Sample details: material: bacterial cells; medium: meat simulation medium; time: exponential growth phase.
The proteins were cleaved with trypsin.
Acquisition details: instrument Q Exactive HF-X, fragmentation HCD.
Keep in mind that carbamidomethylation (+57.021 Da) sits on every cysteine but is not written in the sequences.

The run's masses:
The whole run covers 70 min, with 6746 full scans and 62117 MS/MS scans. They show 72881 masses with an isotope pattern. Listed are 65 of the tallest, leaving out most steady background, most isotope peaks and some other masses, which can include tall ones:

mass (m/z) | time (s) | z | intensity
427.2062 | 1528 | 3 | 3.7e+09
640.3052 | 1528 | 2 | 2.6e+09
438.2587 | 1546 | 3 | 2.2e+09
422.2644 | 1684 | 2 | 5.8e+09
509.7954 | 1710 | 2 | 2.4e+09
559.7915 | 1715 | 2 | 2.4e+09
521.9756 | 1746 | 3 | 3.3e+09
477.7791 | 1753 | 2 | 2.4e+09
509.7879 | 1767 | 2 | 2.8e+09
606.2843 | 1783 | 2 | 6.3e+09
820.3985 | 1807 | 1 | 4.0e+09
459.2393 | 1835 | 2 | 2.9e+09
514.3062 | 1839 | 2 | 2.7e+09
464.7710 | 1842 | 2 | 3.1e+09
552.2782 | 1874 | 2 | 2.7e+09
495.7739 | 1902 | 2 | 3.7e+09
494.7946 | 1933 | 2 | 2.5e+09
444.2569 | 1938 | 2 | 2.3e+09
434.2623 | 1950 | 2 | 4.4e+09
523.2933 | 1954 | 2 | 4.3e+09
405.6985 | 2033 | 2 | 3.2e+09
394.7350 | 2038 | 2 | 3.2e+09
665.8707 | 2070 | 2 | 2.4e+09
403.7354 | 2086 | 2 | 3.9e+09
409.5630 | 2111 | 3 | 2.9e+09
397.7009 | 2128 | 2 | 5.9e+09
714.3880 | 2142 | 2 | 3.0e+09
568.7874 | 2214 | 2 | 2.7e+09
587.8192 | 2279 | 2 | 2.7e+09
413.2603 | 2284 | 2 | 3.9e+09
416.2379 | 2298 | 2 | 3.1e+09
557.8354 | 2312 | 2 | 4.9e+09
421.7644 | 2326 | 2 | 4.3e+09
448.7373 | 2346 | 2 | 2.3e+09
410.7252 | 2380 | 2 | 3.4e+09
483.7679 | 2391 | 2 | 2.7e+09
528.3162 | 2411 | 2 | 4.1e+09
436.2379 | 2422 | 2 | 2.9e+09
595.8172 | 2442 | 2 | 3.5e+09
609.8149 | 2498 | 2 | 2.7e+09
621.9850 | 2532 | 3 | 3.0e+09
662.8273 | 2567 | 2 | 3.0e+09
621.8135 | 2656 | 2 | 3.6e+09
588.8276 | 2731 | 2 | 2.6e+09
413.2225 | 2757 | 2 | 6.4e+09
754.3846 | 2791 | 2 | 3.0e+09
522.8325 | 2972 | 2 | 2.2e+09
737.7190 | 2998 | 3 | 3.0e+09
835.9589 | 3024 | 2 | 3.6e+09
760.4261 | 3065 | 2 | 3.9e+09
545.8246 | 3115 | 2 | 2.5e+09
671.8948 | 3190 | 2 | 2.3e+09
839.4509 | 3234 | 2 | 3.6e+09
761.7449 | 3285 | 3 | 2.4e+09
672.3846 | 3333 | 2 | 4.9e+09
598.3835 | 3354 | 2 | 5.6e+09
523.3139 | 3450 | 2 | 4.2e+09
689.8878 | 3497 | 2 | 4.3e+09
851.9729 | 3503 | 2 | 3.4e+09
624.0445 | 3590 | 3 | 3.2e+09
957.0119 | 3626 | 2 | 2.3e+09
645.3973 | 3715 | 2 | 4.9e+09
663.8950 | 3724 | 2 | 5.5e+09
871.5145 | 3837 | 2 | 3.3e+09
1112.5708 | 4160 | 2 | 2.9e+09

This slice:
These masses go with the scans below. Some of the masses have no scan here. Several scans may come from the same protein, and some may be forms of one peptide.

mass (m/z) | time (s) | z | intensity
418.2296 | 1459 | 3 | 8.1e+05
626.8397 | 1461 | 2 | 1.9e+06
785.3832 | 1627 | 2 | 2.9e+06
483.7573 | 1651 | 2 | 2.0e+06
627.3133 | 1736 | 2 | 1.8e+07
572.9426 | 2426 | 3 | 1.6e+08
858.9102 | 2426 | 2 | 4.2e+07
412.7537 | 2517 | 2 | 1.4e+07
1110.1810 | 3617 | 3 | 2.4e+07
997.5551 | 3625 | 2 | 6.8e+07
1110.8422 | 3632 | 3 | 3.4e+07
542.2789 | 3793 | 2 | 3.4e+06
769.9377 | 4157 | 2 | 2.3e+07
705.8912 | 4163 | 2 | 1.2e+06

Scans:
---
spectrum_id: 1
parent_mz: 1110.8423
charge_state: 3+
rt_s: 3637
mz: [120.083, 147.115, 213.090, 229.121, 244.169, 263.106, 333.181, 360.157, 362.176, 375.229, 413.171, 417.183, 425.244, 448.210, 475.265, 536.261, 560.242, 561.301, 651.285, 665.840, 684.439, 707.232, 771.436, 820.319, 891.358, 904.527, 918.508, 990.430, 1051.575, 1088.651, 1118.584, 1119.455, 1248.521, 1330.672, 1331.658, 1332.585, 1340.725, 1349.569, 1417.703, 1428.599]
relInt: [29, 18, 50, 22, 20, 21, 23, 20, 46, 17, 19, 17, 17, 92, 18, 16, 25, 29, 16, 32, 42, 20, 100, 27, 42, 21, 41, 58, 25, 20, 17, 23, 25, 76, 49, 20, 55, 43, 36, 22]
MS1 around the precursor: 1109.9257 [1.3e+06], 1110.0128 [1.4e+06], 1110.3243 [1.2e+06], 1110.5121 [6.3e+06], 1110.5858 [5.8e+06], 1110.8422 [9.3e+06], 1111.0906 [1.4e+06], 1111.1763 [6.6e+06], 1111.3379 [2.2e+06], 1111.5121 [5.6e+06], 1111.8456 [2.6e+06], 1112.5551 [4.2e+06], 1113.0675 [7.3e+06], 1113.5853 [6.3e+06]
Interpretation: CMDHYLAVEETPDFGFSPDAEFPIIN[+0.9840]GEK picked at isotope +1, fairly confident
Matched peaks: 120.083 imm F | 147.115 y1 | 213.090 int PD | 229.121 int VE | 263.106 int DF | 333.181 y3 | 413.171 int PDAE | 417.183 int PDFG | 448.210 y4 | 560.242 b9^2 | 561.301 y5 | 651.285 int PDFGFS | 665.840 y12^2 | 707.232 b5 | 771.436 y7 | 820.319 b6 | 891.358 b7 | 918.508 y8 | 990.430 b8 | 1118.584 y10 | 1248.521 b10 | 1330.672 y12 | 1349.569 b11 | 1417.703 y13 | 1428.599 b12-18

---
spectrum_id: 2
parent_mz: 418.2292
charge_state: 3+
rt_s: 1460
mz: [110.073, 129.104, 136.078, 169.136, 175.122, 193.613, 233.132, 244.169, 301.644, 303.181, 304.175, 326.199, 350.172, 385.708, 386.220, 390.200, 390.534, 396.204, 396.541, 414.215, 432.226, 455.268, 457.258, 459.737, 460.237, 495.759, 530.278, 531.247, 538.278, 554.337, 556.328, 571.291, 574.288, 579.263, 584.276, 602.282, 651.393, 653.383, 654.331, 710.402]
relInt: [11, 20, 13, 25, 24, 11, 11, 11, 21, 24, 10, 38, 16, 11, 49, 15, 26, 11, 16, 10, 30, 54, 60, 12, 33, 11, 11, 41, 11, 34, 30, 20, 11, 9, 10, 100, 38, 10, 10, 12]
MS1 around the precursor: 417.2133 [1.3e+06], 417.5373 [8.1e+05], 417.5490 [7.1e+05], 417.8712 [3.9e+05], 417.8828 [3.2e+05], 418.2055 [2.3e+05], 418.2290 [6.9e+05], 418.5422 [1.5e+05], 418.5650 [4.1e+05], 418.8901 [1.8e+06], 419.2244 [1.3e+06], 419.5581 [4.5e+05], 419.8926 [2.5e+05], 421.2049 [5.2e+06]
Interpretation: KASEDAPVGPGPK, fairly confident
Matched peaks: 129.104 y1-18 | 244.169 y2 | 301.644 b6^2 | 326.199 y7^2 | 350.172 b7^2 | 455.268 y5 | 531.247 b5 | 554.337 y6 | 574.288 a6 | 584.276 b6-18 | 602.282 b6 | 651.393 y7

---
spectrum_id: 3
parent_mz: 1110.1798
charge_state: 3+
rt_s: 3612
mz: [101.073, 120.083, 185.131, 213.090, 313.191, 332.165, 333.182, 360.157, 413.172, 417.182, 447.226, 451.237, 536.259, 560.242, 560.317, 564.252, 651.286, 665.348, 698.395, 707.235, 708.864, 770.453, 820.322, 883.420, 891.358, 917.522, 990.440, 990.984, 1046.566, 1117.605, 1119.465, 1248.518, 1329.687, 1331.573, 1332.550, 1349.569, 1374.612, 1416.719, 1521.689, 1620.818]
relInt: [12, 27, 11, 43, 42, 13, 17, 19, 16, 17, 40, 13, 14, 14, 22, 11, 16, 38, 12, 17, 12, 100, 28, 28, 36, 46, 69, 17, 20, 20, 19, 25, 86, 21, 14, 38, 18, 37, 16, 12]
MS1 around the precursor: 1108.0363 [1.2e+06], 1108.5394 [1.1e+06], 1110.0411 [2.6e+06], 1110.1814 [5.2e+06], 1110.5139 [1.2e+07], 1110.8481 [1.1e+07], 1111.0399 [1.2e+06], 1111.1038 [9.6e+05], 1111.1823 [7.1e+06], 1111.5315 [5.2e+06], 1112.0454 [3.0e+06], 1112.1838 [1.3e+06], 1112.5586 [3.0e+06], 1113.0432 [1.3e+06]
Interpretation: CMDHYLAVEETPDFGFSPDAEFPIINGEK, confident
Matched peaks: 120.083 imm F | 185.131 int LA | 213.090 int PD | 332.165 int FSP | 333.182 y3 | 360.157 int PDF | 413.172 int PDAE | 417.182 int PDFG | 447.226 y4 | 560.242 b9^2 | 560.317 y5 | 564.252 int PDFGF | 651.286 int PDFGFS | 665.348 y12^2 | 707.235 b5 | 708.864 y13^2 | 770.453 y7 | 820.322 b6 | 891.358 b7 | 917.522 y8 | 990.440 b8 | 1046.566 y9 | 1117.605 y10 | 1119.465 b9 | 1248.518 b10 | 1329.687 y12 | 1349.569 b11 | 1416.719 y13 | 1620.818 y15

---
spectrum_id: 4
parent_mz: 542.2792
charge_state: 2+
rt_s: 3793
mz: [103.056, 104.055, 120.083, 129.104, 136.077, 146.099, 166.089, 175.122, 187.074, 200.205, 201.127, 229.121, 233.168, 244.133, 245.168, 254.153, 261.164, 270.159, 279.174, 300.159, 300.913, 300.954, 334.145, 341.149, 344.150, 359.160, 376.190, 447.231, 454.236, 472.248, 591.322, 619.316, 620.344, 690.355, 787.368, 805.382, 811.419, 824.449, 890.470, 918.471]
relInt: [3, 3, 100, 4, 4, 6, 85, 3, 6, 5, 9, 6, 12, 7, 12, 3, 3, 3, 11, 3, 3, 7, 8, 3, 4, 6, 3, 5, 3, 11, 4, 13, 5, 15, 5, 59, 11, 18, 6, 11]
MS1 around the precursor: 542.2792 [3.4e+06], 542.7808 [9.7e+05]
Interpretation: KDDLFADLF, confident
Matched peaks: 120.083 imm F | 166.089 y1 | 187.074 int AD | 201.127 int DL-28 | 229.121 int DL | 244.133 b2 | 261.164 y2-18 | 279.174 y2 | 300.159 int ADL | 334.145 int FAD | 341.149 b3-18 | 344.150 int DDL | 359.160 b3 | 376.190 y3-18 | 447.231 y4-18 | 454.236 b4-18 | 472.248 b4 | 591.322 a5 | 619.316 b5 | 690.355 b6 | 787.368 b7-18 | 805.382 b7 | 890.470 a8 | 918.471 b8

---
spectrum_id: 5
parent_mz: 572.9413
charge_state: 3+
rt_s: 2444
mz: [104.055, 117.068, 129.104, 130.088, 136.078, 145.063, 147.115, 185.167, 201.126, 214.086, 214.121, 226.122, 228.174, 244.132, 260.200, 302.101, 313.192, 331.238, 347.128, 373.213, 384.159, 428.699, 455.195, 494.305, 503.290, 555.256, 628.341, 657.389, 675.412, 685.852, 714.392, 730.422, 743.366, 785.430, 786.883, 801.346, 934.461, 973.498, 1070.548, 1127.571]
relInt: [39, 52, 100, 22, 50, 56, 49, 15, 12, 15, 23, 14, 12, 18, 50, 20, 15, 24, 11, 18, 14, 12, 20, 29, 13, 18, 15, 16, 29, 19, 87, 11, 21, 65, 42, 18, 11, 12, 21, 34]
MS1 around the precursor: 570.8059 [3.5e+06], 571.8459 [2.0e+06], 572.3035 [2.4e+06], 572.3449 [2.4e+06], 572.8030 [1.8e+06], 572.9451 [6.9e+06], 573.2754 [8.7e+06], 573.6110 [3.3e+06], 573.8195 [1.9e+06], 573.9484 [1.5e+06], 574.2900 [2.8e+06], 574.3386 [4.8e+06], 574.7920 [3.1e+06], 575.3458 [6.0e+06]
Interpretation: GSSDDKGPGMAGYYALK, confident
Matched peaks: 104.055 imm M | 117.068 a2 | 129.104 y1-18 | 130.088 y1-17 | 136.078 imm Y | 145.063 b2 | 147.115 y1 | 214.086 b3-18 | 244.132 int DK | 260.200 y2 | 331.238 y3 | 347.128 b4 | 384.159 int GYY | 455.195 int AGYY | 494.305 y4 | 628.341 y12^2 | 685.852 y13^2 | 714.392 y6 | 743.366 y14^2 | 785.430 y7 | 786.883 y15^2 | 801.346 b9 | 973.498 y9 | 1070.548 y10 | 1127.571 y11

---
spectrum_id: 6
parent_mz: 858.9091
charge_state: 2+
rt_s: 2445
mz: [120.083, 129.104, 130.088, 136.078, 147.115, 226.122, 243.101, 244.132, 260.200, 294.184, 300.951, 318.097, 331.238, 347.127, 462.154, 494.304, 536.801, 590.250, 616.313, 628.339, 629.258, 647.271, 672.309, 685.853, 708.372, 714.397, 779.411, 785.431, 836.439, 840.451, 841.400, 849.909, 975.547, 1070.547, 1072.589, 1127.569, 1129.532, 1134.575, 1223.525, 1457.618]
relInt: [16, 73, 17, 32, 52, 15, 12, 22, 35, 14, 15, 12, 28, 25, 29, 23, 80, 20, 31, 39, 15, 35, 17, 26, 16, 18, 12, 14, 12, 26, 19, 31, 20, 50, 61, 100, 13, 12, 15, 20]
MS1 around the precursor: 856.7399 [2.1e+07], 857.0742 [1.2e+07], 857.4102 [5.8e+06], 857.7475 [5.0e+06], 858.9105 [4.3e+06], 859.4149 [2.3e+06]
The same neutral mass as scan 5, at another charge and at about the same time. Shared peaks include scan 5's y3, y4, y6, y7, y10, y11, y12^2 and y13^2.
Interpretation: GSSDDKGPGMAGYYALK, confident
Matched peaks: 129.104 y1-18 | 130.088 y1-17 | 136.078 imm Y | 147.115 y1 | 244.132 int DK | 260.200 y2 | 318.097 int SDD | 331.238 y3 | 347.127 b4 | 462.154 b5 | 494.304 y4 | 590.250 b6 | 628.339 y12^2 | 629.258 b7-18 | 647.271 b7 | 685.853 y13^2 | 714.397 y6 | 785.431 y7 | 849.909 p-18^2 | 1070.547 y10 | 1127.569 y11 | 1223.525 b13 | 1457.618 b15

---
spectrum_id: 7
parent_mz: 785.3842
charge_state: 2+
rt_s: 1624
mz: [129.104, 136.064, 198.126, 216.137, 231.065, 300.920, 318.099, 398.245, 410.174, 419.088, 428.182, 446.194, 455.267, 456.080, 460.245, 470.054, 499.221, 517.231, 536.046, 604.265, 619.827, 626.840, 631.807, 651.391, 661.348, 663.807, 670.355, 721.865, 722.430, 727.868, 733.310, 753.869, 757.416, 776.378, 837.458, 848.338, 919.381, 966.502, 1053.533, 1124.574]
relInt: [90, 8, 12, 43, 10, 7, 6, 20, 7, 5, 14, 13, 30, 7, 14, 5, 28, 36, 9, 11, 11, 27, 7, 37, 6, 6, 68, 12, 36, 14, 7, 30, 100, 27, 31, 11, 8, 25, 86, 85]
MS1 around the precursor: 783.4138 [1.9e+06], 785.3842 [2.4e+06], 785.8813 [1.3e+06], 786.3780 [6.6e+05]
Compared with scan 2, the neutral mass is about 317.09 Da heavier. Recurring here: scan 2's y5 and y7. Moved by the same mass: that scan's b5 to 848.338 (b8 here), b6 to 919.381 (b9 here).
Interpretation: DDSKASEDAPVGPGPK, confident
Matched peaks: 129.104 y1-18 | 198.126 int SK-18 | 216.137 int SK | 231.065 b2 | 318.099 b3 | 398.245 y4 | 428.182 b4-18 | 446.194 b4 | 455.267 y5 | 499.221 b5-18 | 517.231 b5 | 604.265 b6 | 626.840 y13^2 | 651.391 y7 | 661.348 y14-18^2 | 663.807 b14^2 | 670.355 y14^2 | 722.430 y8 | 727.868 y15^2 | 733.310 b7 | 776.378 p-18^2 | 837.458 y9 | 848.338 b8 | 919.381 b9 | 966.502 y10 | 1053.533 y11 | 1124.574 y12

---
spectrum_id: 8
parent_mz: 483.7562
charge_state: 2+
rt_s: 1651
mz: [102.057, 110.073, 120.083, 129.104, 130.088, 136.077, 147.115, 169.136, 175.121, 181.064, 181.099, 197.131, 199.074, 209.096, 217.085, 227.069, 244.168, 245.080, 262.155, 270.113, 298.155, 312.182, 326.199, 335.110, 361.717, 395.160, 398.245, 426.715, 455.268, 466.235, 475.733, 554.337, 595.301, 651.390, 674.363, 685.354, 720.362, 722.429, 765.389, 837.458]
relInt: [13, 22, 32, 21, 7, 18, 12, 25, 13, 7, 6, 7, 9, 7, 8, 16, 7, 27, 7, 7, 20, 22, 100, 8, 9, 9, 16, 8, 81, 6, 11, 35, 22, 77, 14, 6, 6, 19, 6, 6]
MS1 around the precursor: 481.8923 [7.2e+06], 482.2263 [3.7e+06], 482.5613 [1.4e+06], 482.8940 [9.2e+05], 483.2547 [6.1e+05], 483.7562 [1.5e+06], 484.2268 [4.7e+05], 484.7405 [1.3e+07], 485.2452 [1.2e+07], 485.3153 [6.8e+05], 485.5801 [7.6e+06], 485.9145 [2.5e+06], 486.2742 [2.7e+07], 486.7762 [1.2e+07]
Against scan 2, this peptide measures about 286.17 Da lighter. Recurring here: scan 2's y2, y5, y6, y7 and y7^2. Moved by the same mass: scan 2's b5 to 245.080 (b2 here).
Interpretation: EDAPVGPGPK, confident
Matched peaks: 102.057 a1 | 129.104 y1-18 | 130.088 y1-17 | 147.115 y1 | 169.136 int PV-28 | 197.131 int PV | 217.085 a2 | 227.069 b2-18 | 244.168 y2 | 245.080 b2 | 326.199 y7^2 | 361.717 y8^2 | 395.160 b4-18 | 398.245 y4 | 455.268 y5 | 554.337 y6 | 651.390 y7 | 722.429 y8 | 837.458 y9

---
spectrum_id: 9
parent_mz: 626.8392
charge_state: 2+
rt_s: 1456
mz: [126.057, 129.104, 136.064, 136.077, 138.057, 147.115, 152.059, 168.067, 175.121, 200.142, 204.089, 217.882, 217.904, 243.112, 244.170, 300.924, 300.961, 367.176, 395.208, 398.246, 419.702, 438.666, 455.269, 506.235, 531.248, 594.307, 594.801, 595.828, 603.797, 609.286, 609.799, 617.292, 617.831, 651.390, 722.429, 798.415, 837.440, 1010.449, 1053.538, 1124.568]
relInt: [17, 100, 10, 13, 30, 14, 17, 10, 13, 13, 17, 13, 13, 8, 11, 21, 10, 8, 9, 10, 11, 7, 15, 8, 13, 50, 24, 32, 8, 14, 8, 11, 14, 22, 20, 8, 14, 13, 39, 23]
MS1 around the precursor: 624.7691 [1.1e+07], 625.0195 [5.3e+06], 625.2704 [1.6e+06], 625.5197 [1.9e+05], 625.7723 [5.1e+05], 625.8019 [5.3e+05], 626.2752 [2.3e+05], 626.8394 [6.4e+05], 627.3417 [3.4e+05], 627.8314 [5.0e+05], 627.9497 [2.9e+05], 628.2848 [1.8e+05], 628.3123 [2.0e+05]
The same neutral mass as scan 2, at another charge and at about the same time. Recurring here: scan 2's b5, y2, y5 and y7.
Interpretation: KASEDAPVGPGPK, confident
Matched peaks: 129.104 y1-18 | 147.115 y1 | 200.142 b2 | 244.170 y2 | 398.246 y4 | 419.702 b9-17^2 | 455.269 y5 | 531.248 b5 | 617.831 p-18^2 | 651.390 y7 | 722.429 y8 | 798.415 b8 | 1053.538 y11 | 1124.568 y12

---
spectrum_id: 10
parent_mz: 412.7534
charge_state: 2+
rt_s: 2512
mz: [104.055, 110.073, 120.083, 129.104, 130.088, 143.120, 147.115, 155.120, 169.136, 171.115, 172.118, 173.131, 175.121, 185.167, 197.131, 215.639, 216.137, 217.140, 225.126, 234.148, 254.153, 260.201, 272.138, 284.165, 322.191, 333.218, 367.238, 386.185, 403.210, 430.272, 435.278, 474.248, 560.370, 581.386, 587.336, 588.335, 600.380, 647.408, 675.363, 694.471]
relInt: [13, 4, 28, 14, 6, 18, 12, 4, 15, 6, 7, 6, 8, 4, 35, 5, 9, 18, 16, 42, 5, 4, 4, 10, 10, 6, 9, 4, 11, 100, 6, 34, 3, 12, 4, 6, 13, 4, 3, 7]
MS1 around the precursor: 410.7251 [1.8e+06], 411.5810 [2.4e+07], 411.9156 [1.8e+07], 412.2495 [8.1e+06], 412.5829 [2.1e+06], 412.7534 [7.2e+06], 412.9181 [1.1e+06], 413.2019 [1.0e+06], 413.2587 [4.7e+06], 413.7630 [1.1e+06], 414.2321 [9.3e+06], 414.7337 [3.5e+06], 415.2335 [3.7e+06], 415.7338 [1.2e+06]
Interpretation: [-18.0106]-ELGLPVSK, leaning
Matched peaks: 129.104 y1-18 | 130.088 y1-17 | 143.120 int LG-28 | 147.115 y1 | 171.115 int LG | 197.131 a2 | 215.639 y4^2 | 216.137 y2-18 | 225.126 b2 | 234.148 y2 | 254.153 a3 | 284.165 int PVS | 333.218 y3 | 367.238 int GLPV | 430.272 y4 | 600.380 y6

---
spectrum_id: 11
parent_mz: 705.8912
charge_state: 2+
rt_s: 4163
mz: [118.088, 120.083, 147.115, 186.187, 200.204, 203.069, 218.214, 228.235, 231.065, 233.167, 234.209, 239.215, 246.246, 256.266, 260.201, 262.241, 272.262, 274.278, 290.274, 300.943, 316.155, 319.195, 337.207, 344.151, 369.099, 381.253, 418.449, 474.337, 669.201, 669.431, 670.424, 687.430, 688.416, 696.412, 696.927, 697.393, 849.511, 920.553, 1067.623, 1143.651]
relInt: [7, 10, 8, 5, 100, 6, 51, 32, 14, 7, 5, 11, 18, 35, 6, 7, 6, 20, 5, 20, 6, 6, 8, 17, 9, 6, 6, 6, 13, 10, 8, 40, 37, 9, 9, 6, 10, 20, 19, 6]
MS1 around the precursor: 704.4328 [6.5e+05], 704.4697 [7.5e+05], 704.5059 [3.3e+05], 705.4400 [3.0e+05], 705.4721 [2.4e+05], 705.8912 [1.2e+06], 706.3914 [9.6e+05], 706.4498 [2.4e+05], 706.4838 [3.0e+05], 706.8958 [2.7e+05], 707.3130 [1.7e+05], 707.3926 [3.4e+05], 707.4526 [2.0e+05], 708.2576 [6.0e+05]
Interpretation: DDLFADLFTLLK, confident
Matched peaks: 120.083 imm F | 147.115 y1 | 203.069 a2 | 231.065 b2 | 260.201 y2 | 316.155 a3 | 344.151 b3 | 474.337 y4 | 849.511 y7 | 920.553 y8 | 1067.623 y9

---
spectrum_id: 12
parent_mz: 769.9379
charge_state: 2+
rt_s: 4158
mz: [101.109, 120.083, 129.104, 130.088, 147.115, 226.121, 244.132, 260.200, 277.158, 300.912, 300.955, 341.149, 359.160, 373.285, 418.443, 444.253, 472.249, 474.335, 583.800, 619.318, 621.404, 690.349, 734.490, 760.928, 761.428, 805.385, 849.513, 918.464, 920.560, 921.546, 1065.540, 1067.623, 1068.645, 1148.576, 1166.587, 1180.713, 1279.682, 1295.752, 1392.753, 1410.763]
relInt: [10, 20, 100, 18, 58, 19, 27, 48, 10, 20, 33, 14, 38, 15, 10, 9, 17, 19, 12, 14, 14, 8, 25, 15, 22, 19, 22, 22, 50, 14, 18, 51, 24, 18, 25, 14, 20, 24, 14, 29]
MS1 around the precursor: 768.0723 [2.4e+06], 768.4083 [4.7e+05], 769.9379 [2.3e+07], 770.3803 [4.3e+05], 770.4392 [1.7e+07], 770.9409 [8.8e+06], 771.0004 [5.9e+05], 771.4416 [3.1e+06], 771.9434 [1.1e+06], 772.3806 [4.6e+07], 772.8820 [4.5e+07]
Relative to scan 11, the neutral mass is about 128.09 Da heavier. The peaks in common include scan 11's y1, y2, y4, y7, y8 and y9. Moved by the same mass: that scan's b2 to 359.160 (b3 here), b3 to 472.249 (b4 here).
Interpretation: KDDLFADLFTLLK, confident
Matched peaks: 101.109 a1 | 120.083 imm F | 129.104 y1-18 | 130.088 y1-17 | 147.115 y1 | 226.121 b2-18 | 244.132 b2 | 260.200 y2 | 341.149 b3-18 | 359.160 b3 | 373.285 y3 | 444.253 a4 | 472.249 b4 | 474.335 y4 | 583.800 b10^2 | 619.318 b5 | 621.404 y5 | 690.349 b6 | 734.490 y6 | 760.928 p-18^2 | 761.428 p-17^2 | 805.385 b7 | 849.513 y7 | 918.464 b8 | 920.560 y8 | 1065.540 b9 | 1067.623 y9 | 1148.576 b10-18 | 1166.587 b10 | 1180.713 y10 | 1279.682 b11 | 1295.752 y11 | 1392.753 b12 | 1410.763 y12

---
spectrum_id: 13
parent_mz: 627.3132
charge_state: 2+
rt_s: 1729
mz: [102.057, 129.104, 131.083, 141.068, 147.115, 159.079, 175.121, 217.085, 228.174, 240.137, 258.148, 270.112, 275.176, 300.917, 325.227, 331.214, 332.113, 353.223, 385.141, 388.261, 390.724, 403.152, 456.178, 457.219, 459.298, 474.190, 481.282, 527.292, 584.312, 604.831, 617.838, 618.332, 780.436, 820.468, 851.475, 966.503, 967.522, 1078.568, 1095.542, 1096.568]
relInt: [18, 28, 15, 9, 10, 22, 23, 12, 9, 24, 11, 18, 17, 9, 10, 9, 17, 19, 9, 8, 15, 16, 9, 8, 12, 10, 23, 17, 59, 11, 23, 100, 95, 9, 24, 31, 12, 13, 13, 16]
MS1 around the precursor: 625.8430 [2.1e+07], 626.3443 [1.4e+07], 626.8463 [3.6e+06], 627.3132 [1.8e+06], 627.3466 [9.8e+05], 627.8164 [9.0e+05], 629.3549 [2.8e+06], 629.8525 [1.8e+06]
Interpretation: ASEDAPVGPGPKE, confident
Matched peaks: 102.057 imm E | 131.083 a2 | 141.068 b2-18 | 159.079 b2 | 217.085 int SE | 258.148 y2-18 | 270.112 b3-18 | 332.113 int SED | 385.141 b4-18 | 390.724 y8^2 | 403.152 b4 | 456.178 b5-18 | 474.190 b5 | 527.292 y5 | 584.312 y6 | 780.436 y8 | 851.475 y9 | 966.503 y10 | 1095.542 y11

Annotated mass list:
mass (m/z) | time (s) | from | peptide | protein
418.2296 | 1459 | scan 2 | KASEDAPVGPGPK | Dipeptidase PepV (A0A2R8A2F6)
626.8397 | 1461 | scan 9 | KASEDAPVGPGPK | Dipeptidase PepV (A0A2R8A2F6)
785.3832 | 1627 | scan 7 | DDSKASEDAPVGPGPK | Dipeptidase PepV (A0A2R8A2F6)
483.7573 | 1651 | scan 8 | EDAPVGPGPK | Dipeptidase PepV (A0A2R8A2F6)
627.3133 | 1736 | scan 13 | ASEDAPVGPGPKE | Dipeptidase PepV (A0A2R8A2F6)
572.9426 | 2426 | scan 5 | GSSDDKGPGMAGYYALK | Dipeptidase PepV (A0A2R8A2F6)
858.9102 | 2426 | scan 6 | GSSDDKGPGMAGYYALK | Dipeptidase PepV (A0A2R8A2F6)
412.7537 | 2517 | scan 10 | [-18.0106]-ELGLPVSK (uncertain) | Dipeptidase PepV (A0A2R8A2F6), if the peptide is right
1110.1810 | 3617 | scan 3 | CMDHYLAVEETPDFGFSPDAEFPIINGEK | Dipeptidase PepV (A0A2R8A2F6)
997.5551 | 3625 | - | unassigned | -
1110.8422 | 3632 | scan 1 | CMDHYLAVEETPDFGFSPDAEFPIIN[+0.9840]GEK picked at isotope +1 | Dipeptidase PepV (A0A2R8A2F6)
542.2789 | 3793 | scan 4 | KDDLFADLF | Dipeptidase PepV (A0A2R8A2F6)
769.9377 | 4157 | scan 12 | KDDLFADLFTLLK | Dipeptidase PepV (A0A2R8A2F6)
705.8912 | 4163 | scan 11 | DDLFADLFTLLK | Dipeptidase PepV (A0A2R8A2F6)

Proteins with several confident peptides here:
- Scans 1, 2, 3, 4, 5, 6, 7, 8, 9, 11, 12 and 13: 9 peptides of Dipeptidase PepV (CKN69_13110, A0A2R8A2F6). These scans cover residues 13-25, 31-47, 115-131 and 158-186 of its 469 residues. Scan 10 may belong here too.